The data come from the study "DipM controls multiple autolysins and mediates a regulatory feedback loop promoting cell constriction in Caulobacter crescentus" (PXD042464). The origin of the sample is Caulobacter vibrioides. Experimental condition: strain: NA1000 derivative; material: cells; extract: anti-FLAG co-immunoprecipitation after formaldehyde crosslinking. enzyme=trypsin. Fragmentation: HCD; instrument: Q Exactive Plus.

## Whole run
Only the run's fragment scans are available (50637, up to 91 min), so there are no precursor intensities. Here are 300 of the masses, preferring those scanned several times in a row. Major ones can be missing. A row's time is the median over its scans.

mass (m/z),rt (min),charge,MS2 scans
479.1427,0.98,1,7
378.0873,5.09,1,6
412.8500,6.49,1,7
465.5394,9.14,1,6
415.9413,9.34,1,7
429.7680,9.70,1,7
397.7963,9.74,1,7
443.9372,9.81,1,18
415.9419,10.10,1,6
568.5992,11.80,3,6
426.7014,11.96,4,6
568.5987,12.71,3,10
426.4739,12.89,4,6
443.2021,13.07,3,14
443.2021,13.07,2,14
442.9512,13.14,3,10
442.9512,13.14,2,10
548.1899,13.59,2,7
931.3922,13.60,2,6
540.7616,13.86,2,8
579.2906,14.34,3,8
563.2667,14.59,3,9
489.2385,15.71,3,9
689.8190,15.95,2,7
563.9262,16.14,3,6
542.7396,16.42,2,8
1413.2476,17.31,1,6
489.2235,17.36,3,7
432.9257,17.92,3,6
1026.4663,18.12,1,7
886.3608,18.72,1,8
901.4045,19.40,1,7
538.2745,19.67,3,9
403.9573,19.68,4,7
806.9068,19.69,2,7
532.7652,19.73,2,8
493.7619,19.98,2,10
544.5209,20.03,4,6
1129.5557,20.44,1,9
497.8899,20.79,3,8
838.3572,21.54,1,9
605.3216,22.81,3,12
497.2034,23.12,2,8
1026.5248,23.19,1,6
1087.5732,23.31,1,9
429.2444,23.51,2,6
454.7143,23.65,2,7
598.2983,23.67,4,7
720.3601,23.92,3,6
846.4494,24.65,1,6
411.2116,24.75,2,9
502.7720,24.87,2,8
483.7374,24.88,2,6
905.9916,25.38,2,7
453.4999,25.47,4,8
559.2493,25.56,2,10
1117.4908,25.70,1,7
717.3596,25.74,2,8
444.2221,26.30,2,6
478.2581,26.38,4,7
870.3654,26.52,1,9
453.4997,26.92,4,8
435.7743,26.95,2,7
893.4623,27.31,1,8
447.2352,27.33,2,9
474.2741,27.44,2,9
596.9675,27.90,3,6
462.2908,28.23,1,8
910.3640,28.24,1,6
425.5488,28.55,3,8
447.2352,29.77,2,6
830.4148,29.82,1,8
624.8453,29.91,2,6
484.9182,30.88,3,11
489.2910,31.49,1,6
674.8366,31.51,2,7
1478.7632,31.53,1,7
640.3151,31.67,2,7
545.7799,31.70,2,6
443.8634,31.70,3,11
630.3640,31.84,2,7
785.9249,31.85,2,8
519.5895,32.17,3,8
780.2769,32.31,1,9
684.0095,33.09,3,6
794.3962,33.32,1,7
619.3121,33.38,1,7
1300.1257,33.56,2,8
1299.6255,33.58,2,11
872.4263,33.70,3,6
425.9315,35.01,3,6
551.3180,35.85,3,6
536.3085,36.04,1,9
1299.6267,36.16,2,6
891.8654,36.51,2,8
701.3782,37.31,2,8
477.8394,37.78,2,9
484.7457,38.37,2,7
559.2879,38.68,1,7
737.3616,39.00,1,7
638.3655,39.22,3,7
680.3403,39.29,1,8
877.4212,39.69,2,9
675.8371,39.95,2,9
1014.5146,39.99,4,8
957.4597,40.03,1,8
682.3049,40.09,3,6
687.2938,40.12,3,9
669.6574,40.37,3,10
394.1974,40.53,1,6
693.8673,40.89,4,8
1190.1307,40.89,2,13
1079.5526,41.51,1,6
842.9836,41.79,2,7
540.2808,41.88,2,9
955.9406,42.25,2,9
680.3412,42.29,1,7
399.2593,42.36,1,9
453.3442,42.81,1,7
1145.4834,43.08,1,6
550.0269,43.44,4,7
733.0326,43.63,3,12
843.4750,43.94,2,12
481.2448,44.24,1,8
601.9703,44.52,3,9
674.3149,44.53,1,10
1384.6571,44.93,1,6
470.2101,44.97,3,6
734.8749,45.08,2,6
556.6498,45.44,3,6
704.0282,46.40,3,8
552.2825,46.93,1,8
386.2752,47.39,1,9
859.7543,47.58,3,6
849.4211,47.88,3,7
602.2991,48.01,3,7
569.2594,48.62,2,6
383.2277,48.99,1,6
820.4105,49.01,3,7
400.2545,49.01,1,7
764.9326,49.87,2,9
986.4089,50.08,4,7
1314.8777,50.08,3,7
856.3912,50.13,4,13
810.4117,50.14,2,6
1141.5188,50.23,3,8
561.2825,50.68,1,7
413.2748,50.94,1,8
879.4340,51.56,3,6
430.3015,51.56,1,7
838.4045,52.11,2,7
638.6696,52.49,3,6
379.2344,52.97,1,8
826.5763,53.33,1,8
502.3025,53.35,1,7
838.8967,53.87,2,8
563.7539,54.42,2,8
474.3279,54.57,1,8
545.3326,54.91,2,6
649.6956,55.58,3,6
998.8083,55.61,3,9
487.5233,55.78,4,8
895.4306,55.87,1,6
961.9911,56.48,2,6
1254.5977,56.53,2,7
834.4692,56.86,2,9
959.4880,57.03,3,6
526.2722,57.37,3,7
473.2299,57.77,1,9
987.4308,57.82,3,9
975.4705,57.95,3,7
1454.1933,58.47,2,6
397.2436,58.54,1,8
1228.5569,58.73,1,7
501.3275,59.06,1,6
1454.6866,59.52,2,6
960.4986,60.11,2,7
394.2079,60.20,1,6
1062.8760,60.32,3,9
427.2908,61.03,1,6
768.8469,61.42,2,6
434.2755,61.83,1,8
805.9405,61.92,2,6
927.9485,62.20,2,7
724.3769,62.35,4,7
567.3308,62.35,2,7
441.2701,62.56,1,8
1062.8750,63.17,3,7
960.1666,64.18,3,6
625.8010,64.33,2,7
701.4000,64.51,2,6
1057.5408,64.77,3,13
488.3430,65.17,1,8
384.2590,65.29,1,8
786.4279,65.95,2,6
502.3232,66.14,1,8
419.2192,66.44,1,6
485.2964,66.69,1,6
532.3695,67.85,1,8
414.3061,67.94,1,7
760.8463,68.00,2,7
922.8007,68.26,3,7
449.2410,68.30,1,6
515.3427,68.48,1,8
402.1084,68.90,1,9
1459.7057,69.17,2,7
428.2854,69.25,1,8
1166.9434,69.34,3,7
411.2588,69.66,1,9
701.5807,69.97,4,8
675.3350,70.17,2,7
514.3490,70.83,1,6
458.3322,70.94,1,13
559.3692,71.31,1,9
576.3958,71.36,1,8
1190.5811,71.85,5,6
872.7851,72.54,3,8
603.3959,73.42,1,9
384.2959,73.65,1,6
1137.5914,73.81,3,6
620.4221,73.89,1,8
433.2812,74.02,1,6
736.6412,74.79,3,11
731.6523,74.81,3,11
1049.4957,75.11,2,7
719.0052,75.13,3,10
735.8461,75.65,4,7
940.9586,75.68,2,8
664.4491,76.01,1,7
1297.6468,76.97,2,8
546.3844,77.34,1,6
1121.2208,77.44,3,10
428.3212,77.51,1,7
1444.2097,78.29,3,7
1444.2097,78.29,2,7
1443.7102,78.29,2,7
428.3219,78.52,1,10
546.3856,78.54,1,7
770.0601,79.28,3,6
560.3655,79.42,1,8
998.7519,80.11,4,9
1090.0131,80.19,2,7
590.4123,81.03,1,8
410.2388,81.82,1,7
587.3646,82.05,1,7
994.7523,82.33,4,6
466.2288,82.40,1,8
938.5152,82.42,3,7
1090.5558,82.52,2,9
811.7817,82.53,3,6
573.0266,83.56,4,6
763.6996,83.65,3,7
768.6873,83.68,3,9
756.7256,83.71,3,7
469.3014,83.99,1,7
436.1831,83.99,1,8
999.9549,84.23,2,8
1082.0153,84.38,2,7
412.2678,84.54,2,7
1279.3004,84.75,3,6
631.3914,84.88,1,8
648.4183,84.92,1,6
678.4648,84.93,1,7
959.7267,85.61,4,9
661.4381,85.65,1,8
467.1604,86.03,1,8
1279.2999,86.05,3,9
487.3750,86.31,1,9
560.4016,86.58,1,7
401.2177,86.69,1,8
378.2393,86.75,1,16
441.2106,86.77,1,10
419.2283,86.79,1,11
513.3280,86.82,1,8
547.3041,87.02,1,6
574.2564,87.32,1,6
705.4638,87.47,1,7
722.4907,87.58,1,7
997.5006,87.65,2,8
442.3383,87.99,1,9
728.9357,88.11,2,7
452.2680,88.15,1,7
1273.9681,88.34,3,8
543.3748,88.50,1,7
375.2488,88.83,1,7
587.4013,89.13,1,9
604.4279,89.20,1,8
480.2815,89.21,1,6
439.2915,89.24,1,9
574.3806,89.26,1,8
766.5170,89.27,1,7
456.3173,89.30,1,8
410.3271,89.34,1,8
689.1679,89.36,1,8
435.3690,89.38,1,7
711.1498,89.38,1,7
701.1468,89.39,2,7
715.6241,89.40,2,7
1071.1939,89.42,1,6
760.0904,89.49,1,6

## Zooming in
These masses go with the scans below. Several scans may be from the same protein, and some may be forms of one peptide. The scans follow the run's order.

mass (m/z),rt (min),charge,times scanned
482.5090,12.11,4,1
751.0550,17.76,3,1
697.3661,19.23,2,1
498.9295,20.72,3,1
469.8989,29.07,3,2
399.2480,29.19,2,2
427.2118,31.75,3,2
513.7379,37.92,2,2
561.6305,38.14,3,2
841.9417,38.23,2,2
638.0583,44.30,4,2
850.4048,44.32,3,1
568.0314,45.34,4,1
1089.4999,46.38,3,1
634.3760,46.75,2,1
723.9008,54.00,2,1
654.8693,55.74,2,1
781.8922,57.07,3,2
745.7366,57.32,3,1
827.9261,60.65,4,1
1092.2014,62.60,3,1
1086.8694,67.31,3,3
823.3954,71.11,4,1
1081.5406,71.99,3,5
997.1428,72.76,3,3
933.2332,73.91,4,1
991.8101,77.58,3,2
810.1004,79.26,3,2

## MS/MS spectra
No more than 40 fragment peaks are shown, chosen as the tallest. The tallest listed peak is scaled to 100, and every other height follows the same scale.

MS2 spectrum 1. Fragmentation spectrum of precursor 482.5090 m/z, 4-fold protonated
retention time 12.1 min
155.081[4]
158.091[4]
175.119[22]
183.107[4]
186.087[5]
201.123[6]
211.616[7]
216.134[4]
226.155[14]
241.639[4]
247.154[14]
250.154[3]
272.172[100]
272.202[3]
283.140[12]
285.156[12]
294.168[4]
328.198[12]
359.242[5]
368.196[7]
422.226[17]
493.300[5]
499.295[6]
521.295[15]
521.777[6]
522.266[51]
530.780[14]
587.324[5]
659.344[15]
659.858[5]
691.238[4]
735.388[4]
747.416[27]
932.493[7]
Annotated peaks: 522.266: y4 | 747.416: y6 | 175.119: y1 | 659.344: y12^2 | 530.780: y9^2 | 328.198: b4 | 283.140: int(PGQ) | 932.493: y8 | 521.777: y9-H2O^2 | 587.324: y10^2 | 158.091: y1-NH3 | 241.639: b6^2
Best candidate: AKGAPGQGSIQGQPKPYSR, firm

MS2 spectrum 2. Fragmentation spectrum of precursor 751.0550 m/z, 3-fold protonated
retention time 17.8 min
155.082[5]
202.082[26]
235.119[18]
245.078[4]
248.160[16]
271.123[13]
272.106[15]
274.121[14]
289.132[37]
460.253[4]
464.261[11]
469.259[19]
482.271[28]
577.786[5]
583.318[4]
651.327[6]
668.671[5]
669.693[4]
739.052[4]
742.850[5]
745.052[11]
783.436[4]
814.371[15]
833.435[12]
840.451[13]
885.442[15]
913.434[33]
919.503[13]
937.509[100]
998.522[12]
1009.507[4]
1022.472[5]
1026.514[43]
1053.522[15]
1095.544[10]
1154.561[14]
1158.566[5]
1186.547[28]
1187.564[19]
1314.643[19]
Annotated peaks: 937.509: y9 | 1026.514: b9 | 289.132: int(C(+57.02)K) | 913.434: b8 | 1186.547: b10 | 482.271: y4 | 1314.643: b11 | 469.259: y9^2 | 235.119: int(PH) | 248.160: y2 | 814.371: b7 | 885.442: b16^2 | 274.121: int(LC(+57.02)) | 919.503: y9-H2O | 840.451: y8 | 998.522: a9 | 464.261: y4-H2O | 745.052: parent-H2O^3 | 155.082: int(PG) | 669.693: y18^3 | 245.078: b2 | 460.253: y9-H2O^2 | 583.318: y5 | 783.436: y7
Best candidate: EDVERGQVLC(+57.02)KPGSITPHTK, firm

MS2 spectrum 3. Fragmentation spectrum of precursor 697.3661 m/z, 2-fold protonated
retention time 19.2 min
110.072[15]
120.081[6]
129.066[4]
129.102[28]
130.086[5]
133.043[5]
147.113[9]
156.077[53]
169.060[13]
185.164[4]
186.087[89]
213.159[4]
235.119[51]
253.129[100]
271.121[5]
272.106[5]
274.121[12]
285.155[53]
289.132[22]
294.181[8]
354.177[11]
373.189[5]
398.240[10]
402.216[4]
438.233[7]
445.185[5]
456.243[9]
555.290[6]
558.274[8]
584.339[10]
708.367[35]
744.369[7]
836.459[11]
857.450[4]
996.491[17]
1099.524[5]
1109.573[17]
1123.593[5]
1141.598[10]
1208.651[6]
Annotated peaks: 253.129: y2 | 186.087: b2 | 156.077: y1 | 285.155: b3 | 235.119: y2-H2O | 708.367: y7 | 289.132: int(C(+57.02)K) | 996.491: y9 | 1109.573: y10 | 110.072: immonium H | 169.060: b2-NH3 | 274.121: int(LC(+57.02)) | 354.177: y3 | 836.459: y8 | 398.240: b4 | 1141.598: b11 | 456.243: int(PGSIT) | 558.274: b5 | 1208.651: y11 | 555.290: y10^2 | 373.189: int(VLC(+57.02)) | 1123.593: b11-H2O | 133.043: immonium C(cam) | 402.216: int(LC(+57.02)K) | 213.159: int(VL) | 185.164: int(VL-CO)
Best candidate: GQVLC(+57.02)KPGSITPH, firm

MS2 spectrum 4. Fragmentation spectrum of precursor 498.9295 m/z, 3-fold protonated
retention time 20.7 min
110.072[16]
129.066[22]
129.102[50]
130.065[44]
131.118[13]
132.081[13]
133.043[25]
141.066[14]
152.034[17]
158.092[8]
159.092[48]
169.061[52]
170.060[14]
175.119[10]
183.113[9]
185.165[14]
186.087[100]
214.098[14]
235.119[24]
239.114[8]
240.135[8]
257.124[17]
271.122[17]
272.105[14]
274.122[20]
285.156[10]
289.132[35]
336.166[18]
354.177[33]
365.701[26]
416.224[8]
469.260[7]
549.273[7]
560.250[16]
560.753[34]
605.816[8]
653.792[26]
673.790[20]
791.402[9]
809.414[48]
Relative to scan 3, the neutral mass is about 101.05 Da heavier. The peaks in common include that scan's b2 and b3. Shifted by that mass, divided by the ion's charge: that scan's y1 to 257.124 (y2 here), y2 to 354.177 (y3 here), y7 to 809.414 (y8 here), y10^2 to 605.816 (y11^2 here).
Annotated peaks: 186.087: b2 | 169.061: b2-NH3 | 809.414: y8 | 289.132: int(C(+57.02)K) | 354.177: y3 | 133.043: immonium C(cam) | 235.119: int(PH) | 129.066: y2^2 | 274.122: int(LC(+57.02)) | 336.166: y3-H2O | 257.124: y2 | 110.072: immonium H | 285.156: b3 | 791.402: y8-H2O | 605.816: y11^2 | 158.092: a2 | 239.114: y2-H2O | 549.273: y10^2 | 469.260: y9^2
Best candidate: GQVLC(+57.02)KPGSITPHT, firm

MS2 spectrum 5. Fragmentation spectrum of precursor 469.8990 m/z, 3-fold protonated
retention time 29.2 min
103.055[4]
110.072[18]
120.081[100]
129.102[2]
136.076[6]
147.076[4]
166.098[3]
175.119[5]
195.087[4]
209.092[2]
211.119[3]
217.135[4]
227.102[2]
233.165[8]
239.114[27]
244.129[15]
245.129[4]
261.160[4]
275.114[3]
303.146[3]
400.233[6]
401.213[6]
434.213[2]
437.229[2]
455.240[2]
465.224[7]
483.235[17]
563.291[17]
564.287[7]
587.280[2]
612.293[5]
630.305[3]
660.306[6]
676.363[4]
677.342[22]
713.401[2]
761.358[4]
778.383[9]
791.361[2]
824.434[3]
Annotated peaks: 120.081: immonium F | 239.114: b2 | 677.342: y5 | 110.072: immonium H | 483.235: b4 | 563.291: y4 | 244.129: y2 | 778.383: y6 | 465.224: b4-H2O | 136.076: immonium Y | 400.233: y3 | 660.306: y5-NH3 | 612.293: b5-H2O | 761.358: y6-NH3 | 245.129: int(PF) | 217.135: int(PF-CO) | 147.076: y1 | 211.119: a2 | 630.305: b5 | 455.240: a4 | 434.213: int(NYR) | 227.102: y2-NH3
Best candidate: HTPFFTNYRPQ, firm

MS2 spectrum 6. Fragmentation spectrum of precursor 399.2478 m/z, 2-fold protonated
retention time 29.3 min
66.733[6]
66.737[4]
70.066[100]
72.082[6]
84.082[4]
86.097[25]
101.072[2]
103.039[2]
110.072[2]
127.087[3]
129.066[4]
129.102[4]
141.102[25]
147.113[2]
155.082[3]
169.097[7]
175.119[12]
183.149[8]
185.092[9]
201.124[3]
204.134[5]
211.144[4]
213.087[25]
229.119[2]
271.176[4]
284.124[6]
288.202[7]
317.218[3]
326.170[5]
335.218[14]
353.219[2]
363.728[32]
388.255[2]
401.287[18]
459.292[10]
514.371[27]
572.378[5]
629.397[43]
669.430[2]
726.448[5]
Annotated peaks: 70.066: immonium P | 363.728: y8^2 | 86.097: immonium L/I | 335.218: y7^2 | 459.292: y5 | 183.149: int(PL-CO) | 726.448: y8 | 572.378: y6 | 204.134: y2 | 129.102: y1-H2O | 84.082: immonium K-NH3 | 129.066: b2 | 211.144: int(PL) | 155.082: int(GP) | 317.218: y3 | 127.087: int(GP-CO) | 388.255: y4 | 147.113: y1 | 101.072: a2 | 669.430: y7 | 353.219: int(PLAA)
Best candidate: AGPLAALGK, firm
Probable second peptide in the scan: APDIIIR (2+), giving 169.097: b2 | 175.119: y1 | 284.124: b3 | 288.202: y2 | 401.287: y3 | 514.371: y4 | 629.397: y5

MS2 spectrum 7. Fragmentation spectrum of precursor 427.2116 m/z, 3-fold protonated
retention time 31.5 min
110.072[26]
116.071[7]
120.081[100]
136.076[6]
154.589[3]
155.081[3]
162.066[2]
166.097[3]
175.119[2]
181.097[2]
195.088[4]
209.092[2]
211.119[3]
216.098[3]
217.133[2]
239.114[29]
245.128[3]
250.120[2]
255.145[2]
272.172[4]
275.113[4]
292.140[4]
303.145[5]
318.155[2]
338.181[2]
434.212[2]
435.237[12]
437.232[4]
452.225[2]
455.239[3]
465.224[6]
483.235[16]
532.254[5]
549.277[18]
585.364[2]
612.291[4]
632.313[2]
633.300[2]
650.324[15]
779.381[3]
Relative to scan 5, the neutral mass is about 128.06 Da lighter. The peaks in common include that scan's b2 and b4. Shifted by that mass: that scan's y2 to 116.071 (y1 here), y3 to 272.172 (y2 here), y4 to 435.237 (y3 here), y5 to 549.277 (y4 here), y6 to 650.324 (y5 here).
Annotated peaks: 120.081: immonium F | 239.114: b2 | 110.072: immonium H | 549.277: y4 | 483.235: b4 | 650.324: y5 | 435.237: y3 | 116.071: y1 | 136.076: immonium Y | 465.224: b4-H2O | 532.254: y4-NH3 | 272.172: y2 | 612.291: b5-H2O | 216.098: int(TN) | 779.381: y6-H2O | 211.119: a2 | 455.239: a4 | 245.128: int(PF) | 633.300: y5-NH3 | 217.133: int(PF-CO) | 318.155: b3-H2O | 255.145: y2-NH3 | 434.212: int(NYR) | 632.313: y5-H2O
Best candidate: HTPFFTNYRP, firm

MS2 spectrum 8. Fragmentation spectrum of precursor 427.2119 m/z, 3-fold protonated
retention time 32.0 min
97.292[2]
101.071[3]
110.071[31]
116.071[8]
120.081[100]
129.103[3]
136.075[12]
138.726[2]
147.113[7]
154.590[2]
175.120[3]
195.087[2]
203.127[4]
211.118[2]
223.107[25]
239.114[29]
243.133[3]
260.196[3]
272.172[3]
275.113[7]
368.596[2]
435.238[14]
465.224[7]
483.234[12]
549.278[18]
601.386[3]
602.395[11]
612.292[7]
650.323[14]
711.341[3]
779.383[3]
Same precursor as scan 7. The peaks in common include scan 7's b2, b4, y1, y2, y3, y4 and y5.
Annotated peaks: 120.081: immonium F | 110.071: immonium H | 239.114: b2 | 549.278: y4 | 650.323: y5 | 435.238: y3 | 136.075: immonium Y | 483.234: b4 | 116.071: y1 | 465.224: b4-H2O | 612.292: b5-H2O | 272.172: y2 | 779.383: y6-H2O | 211.118: a2
Best candidate: HTPFFTNYRP, firm

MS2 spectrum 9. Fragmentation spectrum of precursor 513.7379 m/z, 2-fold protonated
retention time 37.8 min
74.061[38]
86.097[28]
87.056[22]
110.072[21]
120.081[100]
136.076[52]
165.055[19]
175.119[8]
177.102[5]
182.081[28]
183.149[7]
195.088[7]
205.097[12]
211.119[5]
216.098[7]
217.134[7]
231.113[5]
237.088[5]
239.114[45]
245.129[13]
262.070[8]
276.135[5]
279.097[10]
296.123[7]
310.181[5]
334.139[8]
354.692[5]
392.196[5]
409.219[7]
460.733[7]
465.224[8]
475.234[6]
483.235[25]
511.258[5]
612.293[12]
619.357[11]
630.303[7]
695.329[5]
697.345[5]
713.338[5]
Relative to scan 7, this peptide measures about 253.15 Da lighter. Recurring here: scan 7's b2 and b4. Moved by the same mass: scan 7's y3 to 182.081 (y1 here), y4 to 296.123 (y2 here).
Annotated peaks: 120.081: immonium F | 136.076: immonium Y | 239.114: b2 | 74.061: immonium T | 182.081: y1 | 483.235: b4 | 87.056: immonium N | 110.072: immonium H | 245.129: int(PF) | 612.293: b5-H2O | 279.097: y2-NH3 | 465.224: b4-H2O | 217.134: int(PF-CO) | 296.123: y2 | 216.098: int(TN) | 630.303: b5 | 211.119: a2 | 713.338: b6-H2O | 392.196: int(PFF)
Best candidate: HTPFFTNY, firm

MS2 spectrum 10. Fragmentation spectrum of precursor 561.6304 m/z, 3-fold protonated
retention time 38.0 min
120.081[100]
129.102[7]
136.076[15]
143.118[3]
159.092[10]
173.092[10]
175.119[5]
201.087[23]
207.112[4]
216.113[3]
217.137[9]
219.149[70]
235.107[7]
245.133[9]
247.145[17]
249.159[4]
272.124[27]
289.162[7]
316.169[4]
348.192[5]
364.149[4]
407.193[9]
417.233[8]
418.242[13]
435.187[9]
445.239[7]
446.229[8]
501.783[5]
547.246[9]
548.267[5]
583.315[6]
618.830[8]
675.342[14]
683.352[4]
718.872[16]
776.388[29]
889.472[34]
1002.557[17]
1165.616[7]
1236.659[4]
Annotated peaks: 120.081: immonium F | 219.149: a2 | 889.472: y8 | 776.388: y7 | 272.124: int(AEA) | 201.087: int(AE) | 247.145: b2 | 1002.557: y9 | 718.872: y13^2 | 136.076: immonium Y | 675.342: y6 | 173.092: int(AE-CO) | 435.187: int(AEAY) | 547.246: y5 | 618.830: y11^2 | 445.239: y8^2 | 289.162: y3 | 235.107: int(AY) | 1165.616: y10 | 583.315: y10^2 | 501.783: y9^2 | 348.192: int(AYI) | 175.119: y1 | 364.149: int(EAY) | 207.112: int(AY-CO) | 1236.659: y11 | 683.352: y12^2
Best candidate: FVAEAYILTKEEGGR, firm

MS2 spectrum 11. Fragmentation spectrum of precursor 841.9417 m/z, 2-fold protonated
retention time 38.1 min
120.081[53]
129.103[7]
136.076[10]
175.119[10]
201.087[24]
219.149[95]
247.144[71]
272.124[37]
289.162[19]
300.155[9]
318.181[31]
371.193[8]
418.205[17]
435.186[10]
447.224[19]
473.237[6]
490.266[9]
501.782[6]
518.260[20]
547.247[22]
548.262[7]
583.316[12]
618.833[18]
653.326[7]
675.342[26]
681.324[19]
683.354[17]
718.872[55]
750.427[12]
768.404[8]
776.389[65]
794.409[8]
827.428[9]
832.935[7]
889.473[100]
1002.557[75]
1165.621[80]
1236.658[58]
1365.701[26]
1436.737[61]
Same neutral mass as scan 10, in a different charge state and at about the same time. Recurring here: scan 10's y9, y9^2, y10, y10^2, y11, y11^2, y12^2 and y13^2.
Annotated peaks: 889.473: y8 | 219.149: a2 | 1165.621: y10 | 1002.557: y9 | 247.144: b2 | 776.389: y7 | 1436.737: y13 | 1236.658: y11 | 718.872: y13^2 | 120.081: immonium F | 272.124: int(AEA) | 318.181: b3 | 675.342: y6 | 1365.701: y12 | 201.087: int(AE) | 547.247: y5 | 518.260: b5 | 681.324: b6 | 447.224: b4 | 289.162: y3 | 618.833: y11^2 | 683.354: y12^2 | 418.205: y4 | 583.316: y10^2 | 175.119: y1 | 136.076: immonium Y | 435.186: int(AEAY) | 300.155: int(VAE) | 490.266: a5 | 768.404: y14^2 | 371.193: int(VAEA) | 794.409: b7 | 653.326: a6 | 832.935: parent-H2O^2 | 501.782: y9^2
Best candidate: FVAEAYILTKEEGGR, firm

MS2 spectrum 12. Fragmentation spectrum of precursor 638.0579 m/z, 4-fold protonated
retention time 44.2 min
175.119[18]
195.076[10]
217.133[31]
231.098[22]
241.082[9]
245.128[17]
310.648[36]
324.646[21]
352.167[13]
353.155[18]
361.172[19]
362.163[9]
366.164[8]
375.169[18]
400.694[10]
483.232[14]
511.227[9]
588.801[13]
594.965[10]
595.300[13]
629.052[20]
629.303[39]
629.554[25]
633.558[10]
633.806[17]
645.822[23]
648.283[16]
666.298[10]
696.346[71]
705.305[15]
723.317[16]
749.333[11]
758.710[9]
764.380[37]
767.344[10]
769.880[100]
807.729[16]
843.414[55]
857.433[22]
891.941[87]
Annotated peaks: 769.880: y11^2 | 891.941: y13^2 | 696.346: y10^2 | 843.414: y12^2 | 764.380: y18^3 | 217.133: int(PF-CO) | 645.822: y9^2 | 857.433: y6 | 231.098: a2 | 324.646: b6-H2O^2 | 175.119: y1 | 375.169: b7-H2O^2 | 633.806: parent-NH3^4 | 245.128: int(PF) | 648.283: b6-H2O | 483.232: int(HTPF) | 588.801: y8^2 | 595.300: y13^3 iso1 | 749.333: b7-H2O | 633.558: parent-H2O^4 | 666.298: b6 | 767.344: b7 | 594.965: y13^3 | 241.082: b2-H2O | 511.227: b5-H2O
Best candidate: EEGGRHTPFFTNYRPQFYFR, firm

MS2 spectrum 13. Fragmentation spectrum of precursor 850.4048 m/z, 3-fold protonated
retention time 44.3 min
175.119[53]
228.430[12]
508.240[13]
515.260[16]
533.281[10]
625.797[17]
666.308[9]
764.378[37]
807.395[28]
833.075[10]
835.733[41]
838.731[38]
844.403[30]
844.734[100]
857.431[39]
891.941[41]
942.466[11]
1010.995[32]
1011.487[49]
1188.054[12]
Same neutral mass as scan 12, in a different charge state and at about the same time. Recurring here: scan 12's y1, y6, y13^2 and y18^3.
Annotated peaks: 844.734: parent-NH3^3 | 175.119: y1 | 1011.487: y15^2 iso1 | 891.941: y13^2 | 857.431: y6 | 764.378: y18^3 | 1010.995: y15^2 | 844.403: parent-H2O^3 | 807.395: y19^3 | 1188.054: b19^2 | 942.466: y14^2
Best candidate: EEGGRHTPFFTNYRPQFYFR, good

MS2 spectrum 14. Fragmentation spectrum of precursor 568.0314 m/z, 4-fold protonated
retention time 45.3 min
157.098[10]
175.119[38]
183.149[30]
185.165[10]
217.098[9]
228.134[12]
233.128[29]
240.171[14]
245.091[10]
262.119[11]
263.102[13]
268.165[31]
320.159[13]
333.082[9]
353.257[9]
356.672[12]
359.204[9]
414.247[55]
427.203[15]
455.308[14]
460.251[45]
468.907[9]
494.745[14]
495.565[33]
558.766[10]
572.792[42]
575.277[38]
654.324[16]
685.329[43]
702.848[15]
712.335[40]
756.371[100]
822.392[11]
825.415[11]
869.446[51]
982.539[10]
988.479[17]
Annotated peaks: 460.251: y4 | 572.792: y10^2 | 712.335: y6 | 575.277: y5 | 175.119: y1 | 988.479: y8 | 654.324: y11^2 | 702.848: y12^2 | 494.745: y8^2 | 320.159: int(YGV) | 356.672: y6^2 | 825.415: y7 | 468.907: y12^3 | 359.204: y3
Best candidate: VKFDFNNPYGVYLHDTPSR, firm

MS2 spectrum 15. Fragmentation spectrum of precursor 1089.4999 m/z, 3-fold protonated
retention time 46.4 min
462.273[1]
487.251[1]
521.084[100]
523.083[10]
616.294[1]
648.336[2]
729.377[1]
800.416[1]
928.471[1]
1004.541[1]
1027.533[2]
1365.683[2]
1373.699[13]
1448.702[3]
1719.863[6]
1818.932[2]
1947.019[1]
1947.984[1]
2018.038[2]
Annotated peaks: -
Best candidate: unidentified

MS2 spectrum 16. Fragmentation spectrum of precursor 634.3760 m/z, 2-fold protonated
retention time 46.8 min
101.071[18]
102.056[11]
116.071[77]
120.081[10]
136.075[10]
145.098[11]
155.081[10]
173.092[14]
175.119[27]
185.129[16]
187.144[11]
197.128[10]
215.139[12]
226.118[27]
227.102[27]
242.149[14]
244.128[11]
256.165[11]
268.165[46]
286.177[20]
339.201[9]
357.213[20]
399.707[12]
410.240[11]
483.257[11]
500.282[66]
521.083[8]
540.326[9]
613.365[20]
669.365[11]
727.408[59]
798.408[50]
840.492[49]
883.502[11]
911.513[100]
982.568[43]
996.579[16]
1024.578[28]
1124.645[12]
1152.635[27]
Annotated peaks: 500.282: y4 | 727.408: y6 | 840.492: y7 | 268.165: b3-H2O | 982.568: y9 | 175.119: y1 | 613.365: y5 | 286.177: b3 | 357.213: b4 | 185.129: int(LA) | 173.092: b2 | 215.139: int(TL) | 256.165: int(LAA) | 102.056: immonium E | 187.144: int(TL-CO) | 145.098: a2 | 410.240: b5-H2O | 483.257: y4-NH3 | 197.128: int(PV) | 155.081: b2-H2O | 339.201: b4-H2O
Best candidate: ATLAALNIPVER, good
Probable second peptide in the scan: RAQALEELLQP (2+), giving 116.071: y1 | 244.128: y2 | 540.326: b5 | 669.365: b6 | 798.408: b7 | 1024.578: b9 | 1152.635: b10

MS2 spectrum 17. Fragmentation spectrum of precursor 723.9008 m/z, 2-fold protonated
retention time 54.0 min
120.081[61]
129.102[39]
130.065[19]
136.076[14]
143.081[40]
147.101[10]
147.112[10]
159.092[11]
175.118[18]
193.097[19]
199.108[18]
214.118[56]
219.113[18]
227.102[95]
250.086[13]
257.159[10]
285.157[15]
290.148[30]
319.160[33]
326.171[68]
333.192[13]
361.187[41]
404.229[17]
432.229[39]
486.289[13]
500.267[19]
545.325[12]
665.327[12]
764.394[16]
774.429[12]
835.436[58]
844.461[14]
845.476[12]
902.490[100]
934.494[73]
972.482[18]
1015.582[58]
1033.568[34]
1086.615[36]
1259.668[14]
Annotated peaks: 902.490: b11 | 120.081: immonium F | 1015.582: y11 | 214.118: b3 | 361.187: b4 | 143.081: b2 | 432.229: b5 | 129.102: y1-H2O | 1086.615: y12 | 319.160: y3 | 290.148: int(AAF) | 219.113: int(AF) | 404.229: a5 | 333.192: a4 | 545.325: y5 | 774.429: y8 | 845.476: y9 | 147.112: y1
Best candidate: AAAFALGAGTALLGDK, firm

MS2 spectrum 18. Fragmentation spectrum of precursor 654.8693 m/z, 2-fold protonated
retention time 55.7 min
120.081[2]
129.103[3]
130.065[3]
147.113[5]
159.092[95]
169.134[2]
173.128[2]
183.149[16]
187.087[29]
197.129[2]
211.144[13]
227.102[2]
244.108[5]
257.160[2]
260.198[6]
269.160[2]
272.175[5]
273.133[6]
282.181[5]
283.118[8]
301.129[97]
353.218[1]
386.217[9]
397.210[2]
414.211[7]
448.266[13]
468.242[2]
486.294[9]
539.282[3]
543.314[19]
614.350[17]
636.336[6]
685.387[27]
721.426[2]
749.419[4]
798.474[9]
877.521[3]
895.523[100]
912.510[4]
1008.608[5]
Annotated peaks: 895.523: y9 | 301.129: b3 | 159.092: immonium W | 685.387: y7 | 543.314: y5 | 614.350: y6 | 183.149: int(LP-CO) | 448.266: y9^2 | 211.144: int(LP) | 798.474: y8 | 486.294: y4 | 386.217: a4 | 283.118: b3-H2O | 414.211: b4 | 273.133: a3 | 260.198: y2 | 282.181: int(PIA) | 244.108: int(GW) | 147.113: y1 | 1008.608: y10 | 129.103: y1-H2O | 877.521: y9-H2O | 227.102: int(PE) | 397.210: int(GPEL) | 353.218: int(PIAA)
Best candidate: GGWLPIAAGPELK, firm

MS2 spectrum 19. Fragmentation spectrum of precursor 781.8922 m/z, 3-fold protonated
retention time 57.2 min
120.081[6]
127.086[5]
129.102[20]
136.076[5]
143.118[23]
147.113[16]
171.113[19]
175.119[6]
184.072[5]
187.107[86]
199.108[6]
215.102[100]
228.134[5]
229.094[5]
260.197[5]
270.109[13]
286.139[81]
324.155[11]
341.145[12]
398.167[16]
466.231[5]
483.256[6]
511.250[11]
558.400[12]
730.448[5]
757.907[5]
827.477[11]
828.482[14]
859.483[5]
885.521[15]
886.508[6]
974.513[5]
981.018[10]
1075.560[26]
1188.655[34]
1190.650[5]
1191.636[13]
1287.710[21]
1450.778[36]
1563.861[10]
Annotated peaks: -
Best candidate: unknown

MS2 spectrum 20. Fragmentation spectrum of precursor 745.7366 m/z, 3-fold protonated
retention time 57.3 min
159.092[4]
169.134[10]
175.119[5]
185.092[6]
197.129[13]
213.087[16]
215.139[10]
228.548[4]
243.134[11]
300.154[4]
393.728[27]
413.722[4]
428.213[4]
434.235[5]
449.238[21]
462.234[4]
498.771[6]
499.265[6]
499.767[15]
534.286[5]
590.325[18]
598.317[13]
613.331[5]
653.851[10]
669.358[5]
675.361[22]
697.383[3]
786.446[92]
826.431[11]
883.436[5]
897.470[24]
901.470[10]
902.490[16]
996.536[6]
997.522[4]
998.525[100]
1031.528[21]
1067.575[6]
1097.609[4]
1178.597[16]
Annotated peaks: 998.525: y10 | 786.446: y8 | 393.728: y8^2 | 897.470: b10 | 590.325: y6 | 213.087: int(PD) | 499.767: y10^2 | 598.317: b7 | 197.129: int(VP) | 243.134: b2 | 826.431: b9 | 215.139: a2 | 169.134: int(VP-CO) | 901.470: y9 | 996.536: b11 | 185.092: int(PD-CO) | 1067.575: b12 | 434.235: y4 | 175.119: y1 | 300.154: b3 | 697.383: b8
Best candidate: LEGVAAGVEAVAAVPDPVGVATSR, firm

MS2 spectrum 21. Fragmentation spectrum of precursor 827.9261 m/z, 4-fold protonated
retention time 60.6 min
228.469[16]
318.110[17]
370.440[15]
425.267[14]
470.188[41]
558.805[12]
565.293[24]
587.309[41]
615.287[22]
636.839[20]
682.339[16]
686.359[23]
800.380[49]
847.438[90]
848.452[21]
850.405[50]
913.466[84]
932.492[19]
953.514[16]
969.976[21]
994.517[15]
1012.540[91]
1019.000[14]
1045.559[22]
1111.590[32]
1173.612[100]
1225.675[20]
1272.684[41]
Annotated peaks: 1173.612: b11 | 1012.540: y8 | 847.438: y15^2 | 913.466: y7 | 800.380: y6 | 470.188: int(PEGAD) | 587.309: b11^2 | 1272.684: b12 | 1111.590: y9 | 565.293: y15^3 | 686.359: b6 | 636.839: b12^2 | 318.110: b3 | 953.514: b9 | 994.517: y8-H2O | 425.267: y3 | 1019.000: y18^2 | 558.805: b10^2
Best candidate: MADVLRPLGYGVVDEPEGADLVVLNTC(+57.02)HIR, good

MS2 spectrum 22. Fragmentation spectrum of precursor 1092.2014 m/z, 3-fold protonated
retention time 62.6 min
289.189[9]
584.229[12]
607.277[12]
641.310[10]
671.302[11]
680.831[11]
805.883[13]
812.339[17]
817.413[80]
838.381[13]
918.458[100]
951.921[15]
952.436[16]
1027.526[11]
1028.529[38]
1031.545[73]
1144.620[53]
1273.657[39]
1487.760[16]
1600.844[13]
Annotated peaks: 918.458: y8 | 817.413: y7 | 1031.545: y9 | 1144.620: y10 | 1273.657: y11 | 1487.760: y13 | 951.921: b17^2 | 1600.844: y14 | 584.229: int(PGDNAE) | 607.277: y5 | 1027.526: b9-CH4SO | 671.302: int(PIAMEE)
Best candidate: LREGVEM(+15.99)IM(+15.99)PGDNAELDVELITPIAMEEK, good

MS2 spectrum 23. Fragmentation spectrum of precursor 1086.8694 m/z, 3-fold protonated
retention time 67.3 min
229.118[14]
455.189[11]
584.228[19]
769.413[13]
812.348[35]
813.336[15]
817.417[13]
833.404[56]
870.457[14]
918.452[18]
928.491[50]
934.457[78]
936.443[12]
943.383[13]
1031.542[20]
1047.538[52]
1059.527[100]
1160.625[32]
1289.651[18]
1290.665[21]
Annotated peaks: 1059.527: b9 | 934.457: y8 | 833.404: y7 | 1047.538: y9 | 928.491: b8 | 1160.625: y10 | 1290.665: y11 iso1 | 1031.542: a9 | 584.228: int(PGDNAE) | 1289.651: y11 | 870.457: y8-CH4SO | 229.118: int(VE) | 769.413: y7-CH4SO | 455.189: int(PGDNA)
Best candidate: LREGVEMIMPGDNAELDVELITPIAM(+15.99)EEK, good

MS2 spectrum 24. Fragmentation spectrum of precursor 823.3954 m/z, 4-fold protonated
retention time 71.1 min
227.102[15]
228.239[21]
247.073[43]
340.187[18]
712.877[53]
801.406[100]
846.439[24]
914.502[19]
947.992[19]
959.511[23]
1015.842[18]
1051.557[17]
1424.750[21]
Annotated peaks: 801.406: y8 | 712.877: y13^2 | 247.073: b2 | 1424.750: y13 | 947.992: y17^2 | 914.502: y9 | 340.187: int(ELP) | 1051.557: y10 | 227.102: int(PE)
Best candidate: DMGDDLIEAHGELPELMPYLHLPVQAGSDK, tentative

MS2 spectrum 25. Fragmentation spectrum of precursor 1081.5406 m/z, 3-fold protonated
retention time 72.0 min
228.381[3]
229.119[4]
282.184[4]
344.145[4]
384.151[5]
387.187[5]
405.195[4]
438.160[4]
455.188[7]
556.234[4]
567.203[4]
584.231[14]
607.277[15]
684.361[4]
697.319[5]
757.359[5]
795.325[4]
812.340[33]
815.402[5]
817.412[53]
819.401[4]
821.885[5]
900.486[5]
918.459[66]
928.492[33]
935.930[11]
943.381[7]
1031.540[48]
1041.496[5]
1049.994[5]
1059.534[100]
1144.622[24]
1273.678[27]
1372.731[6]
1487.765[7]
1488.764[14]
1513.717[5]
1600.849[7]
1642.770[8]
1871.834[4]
Relative to scan 23, the neutral mass is about 15.99 Da lighter. The peaks in common include that scan's b8 and b9. Moved by the same mass: scan 23's y7 to 817.412, y8 to 918.459, y9 to 1031.540, y10 to 1144.622, y11 to 1273.678.
Annotated peaks: 1059.534: b9 | 918.459: y8 | 817.412: y7 | 1031.540: y9 | 928.492: b8 | 1273.678: y11 | 1144.622: y10 | 607.277: y5 | 584.231: int(PGDNAE) | 935.930: b17^2 | 1642.770: b15 | 455.188: int(PGDNA) | 1487.765: y13 | 1600.849: y14 | 1372.731: y12 | 1041.496: b19-NH3^2 | 757.359: b14^2 | 821.885: b15^2 | 384.151: int(PGDN) | 1513.717: b14 | 815.402: b7 | 387.187: y3-H2O | 1049.994: b19^2 | 229.119: int(VE) | 684.361: b6 | 405.195: y3 | 344.145: int(DVE) | 282.184: int(PIA)
Best candidate: LREGVEMIMPGDNAELDVELITPIAMEEK, firm

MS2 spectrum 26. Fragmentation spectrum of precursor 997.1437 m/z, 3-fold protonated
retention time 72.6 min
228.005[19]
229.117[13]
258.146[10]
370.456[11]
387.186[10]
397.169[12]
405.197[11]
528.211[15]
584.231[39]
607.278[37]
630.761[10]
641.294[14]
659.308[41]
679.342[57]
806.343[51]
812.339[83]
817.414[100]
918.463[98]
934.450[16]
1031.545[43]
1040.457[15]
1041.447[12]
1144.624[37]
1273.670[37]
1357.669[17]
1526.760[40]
Compared with scan 22, the neutral mass is about 285.17 Da lighter. The peaks in common include that scan's y5, y7, y8, y9, y10 and y11.
Annotated peaks: 817.414: y7 | 918.463: y8 | 806.343: b7 | 1031.545: y9 | 659.308: b6 | 584.231: int(PGDNAE) | 1144.624: y10 | 1273.670: y11 | 607.278: y5 | 528.211: b5-H2O | 641.294: b6-H2O | 229.117: int(VE) | 397.169: b4-H2O | 405.197: y3 | 387.186: y3-H2O | 258.146: a3
Best candidate: EGVEMIM(+15.99)PGDNAELDVELITPIAMEEK, good

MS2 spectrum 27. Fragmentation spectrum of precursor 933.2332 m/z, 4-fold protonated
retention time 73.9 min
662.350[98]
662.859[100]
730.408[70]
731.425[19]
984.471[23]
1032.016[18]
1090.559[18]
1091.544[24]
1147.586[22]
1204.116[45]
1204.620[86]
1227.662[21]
Annotated peaks: 662.350: y12^2 | 1204.620: b23^2 iso1 | 730.408: y7 | 1204.116: b23^2 | 984.471: b10 | 1090.559: b21^2 | 1032.016: b20-H2O^2
Best candidate: AVTGRPGDETPMLSSMIHSIVLNPPWNVPQSIASK, tentative

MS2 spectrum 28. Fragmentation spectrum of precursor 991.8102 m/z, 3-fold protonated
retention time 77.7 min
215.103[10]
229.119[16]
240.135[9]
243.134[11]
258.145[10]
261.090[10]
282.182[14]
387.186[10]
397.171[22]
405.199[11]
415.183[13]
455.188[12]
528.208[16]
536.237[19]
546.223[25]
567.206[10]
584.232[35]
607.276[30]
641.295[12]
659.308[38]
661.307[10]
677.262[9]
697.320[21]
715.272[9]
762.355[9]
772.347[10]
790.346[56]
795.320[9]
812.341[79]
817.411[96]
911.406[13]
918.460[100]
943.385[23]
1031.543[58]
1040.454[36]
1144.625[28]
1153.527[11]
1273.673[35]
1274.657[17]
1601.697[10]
Against scan 26, this peptide measures about 16.00 Da lighter. Shared peaks include scan 26's b6, y3, y5, y7, y8, y9, y10 and y11. Moved by the same mass: scan 26's b7 to 790.346.
Annotated peaks: 918.460: y8 | 817.411: y7 | 1031.543: y9 | 790.346: b7 | 659.308: b6 | 584.232: int(PGDNAE) | 1273.673: y11 | 607.276: y5 | 1144.625: y10 | 546.223: b5 | 397.171: b4-H2O | 536.237: y4 | 528.208: b5-H2O | 229.119: int(VE) | 282.182: int(PIA) | 415.183: b4 | 455.188: int(PGDNA) | 641.295: b6-H2O | 405.199: y3 | 243.134: int(EL) | 261.090: int(EM) | 258.145: a3 | 215.103: int(DV) | 1601.697: b15 | 387.186: y3-H2O | 762.355: a7
Best candidate: EGVEMIMPGDNAELDVELITPIAMEEK, firm

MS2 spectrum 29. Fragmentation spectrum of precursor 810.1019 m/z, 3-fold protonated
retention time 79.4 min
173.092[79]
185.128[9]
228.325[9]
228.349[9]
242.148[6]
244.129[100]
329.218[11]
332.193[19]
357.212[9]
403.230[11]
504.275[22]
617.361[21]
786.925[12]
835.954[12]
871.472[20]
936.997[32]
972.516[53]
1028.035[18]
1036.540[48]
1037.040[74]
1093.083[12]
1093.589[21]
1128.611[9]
Annotated peaks: 244.129: b3 | 173.092: b2 | 1037.040: y20^2 iso1 | 972.516: y19^2 | 1036.540: y20^2 | 936.997: y18^2 | 504.275: y5 | 1093.589: y21^2 iso1 | 617.361: y6 | 871.472: y17^2 | 332.193: y3 | 1028.035: y20-NH3^2 | 835.954: y16^2 | 1093.083: y21^2 | 329.218: a4 | 403.230: y4 | 357.212: b4 | 185.128: int(AI) | 1128.611: y22^2 | 242.148: int(IQ)
Best candidate: TAAIQAMAVAIREDADAILTANAK, good

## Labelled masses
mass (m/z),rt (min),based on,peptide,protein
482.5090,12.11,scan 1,AKGAPGQGSIQGQPKPYSR,peptidylprolyl isomerase (A0A0H3C5B3)
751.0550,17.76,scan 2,EDVERGQVLC(+57.02)KPGSITPHTK,tufA
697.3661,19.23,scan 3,GQVLC(+57.02)KPGSITPH,tufA
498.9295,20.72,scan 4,GQVLC(+57.02)KPGSITPHT,tufA
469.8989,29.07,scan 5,HTPFFTNYRPQ,tufA
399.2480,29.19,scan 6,AGPLAALGK,ldtD
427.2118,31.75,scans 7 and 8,HTPFFTNYRP,tufA
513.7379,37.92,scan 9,HTPFFTNY,tufA
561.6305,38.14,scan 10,FVAEAYILTKEEGGR,tufA
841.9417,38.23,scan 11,FVAEAYILTKEEGGR,tufA
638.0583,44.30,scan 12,EEGGRHTPFFTNYRPQFYFR,tufA
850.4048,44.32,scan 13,EEGGRHTPFFTNYRPQFYFR,tufA
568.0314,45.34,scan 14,VKFDFNNPYGVYLHDTPSR,ldtD
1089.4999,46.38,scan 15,unknown,-
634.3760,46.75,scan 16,ATLAALNIPVER,ldtD
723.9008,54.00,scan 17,AAAFALGAGTALLGDK,coq7
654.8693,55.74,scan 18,GGWLPIAAGPELK,ldtD
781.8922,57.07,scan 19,unknown,-
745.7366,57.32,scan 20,LEGVAAGVEAVAAVPDPVGVATSR,proA
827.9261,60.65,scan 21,MADVLRPLGYGVVDEPEGADLVVLNTC(+57.02)HIR,miaB
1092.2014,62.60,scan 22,LREGVEM(+15.99)IM(+15.99)PGDNAELDVELITPIAMEEK,tufA
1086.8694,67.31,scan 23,LREGVEMIMPGDNAELDVELITPIAM(+15.99)EEK,tufA
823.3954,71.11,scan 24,DMGDDLIEAHGELPELMPYLHLPVQAGSDK (uncertain),"miaB, if the peptide is right"
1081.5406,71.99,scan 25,LREGVEMIMPGDNAELDVELITPIAMEEK,tufA
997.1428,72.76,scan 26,EGVEMIM(+15.99)PGDNAELDVELITPIAMEEK,tufA
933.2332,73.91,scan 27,AVTGRPGDETPMLSSMIHSIVLNPPWNVPQSIASK (uncertain),"ldtD, if the peptide is right"
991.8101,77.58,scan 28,EGVEMIMPGDNAELDVELITPIAMEEK,tufA
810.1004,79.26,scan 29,TAAIQAMAVAIREDADAILTANAK,proA

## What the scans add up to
- Scans 2, 3, 4, 5, 7, 8, 9, 10, 11, 12, 13, 22, 23, 25, 26 and 28: 10 peptides of Elongation factor Tu (tufA, Q99QM0). These scans cover residues 287-336 and 346-374 of its 396 residues.
- Scans 6, 14, 16 and 18: 4 peptides of L,D-transpeptidase LdtD (ldtD, A0A0H3C6Z6). These scans cover residues 187-199, 255-266 and 381-408 of its 502 residues. Scan 27 may belong here too.
- Scans 20 and 29: 2 peptides of Gamma-glutamyl phosphate reductase (proA, Q9A2X6). These scans cover residues 24-47 and 72-95 of its 413 residues.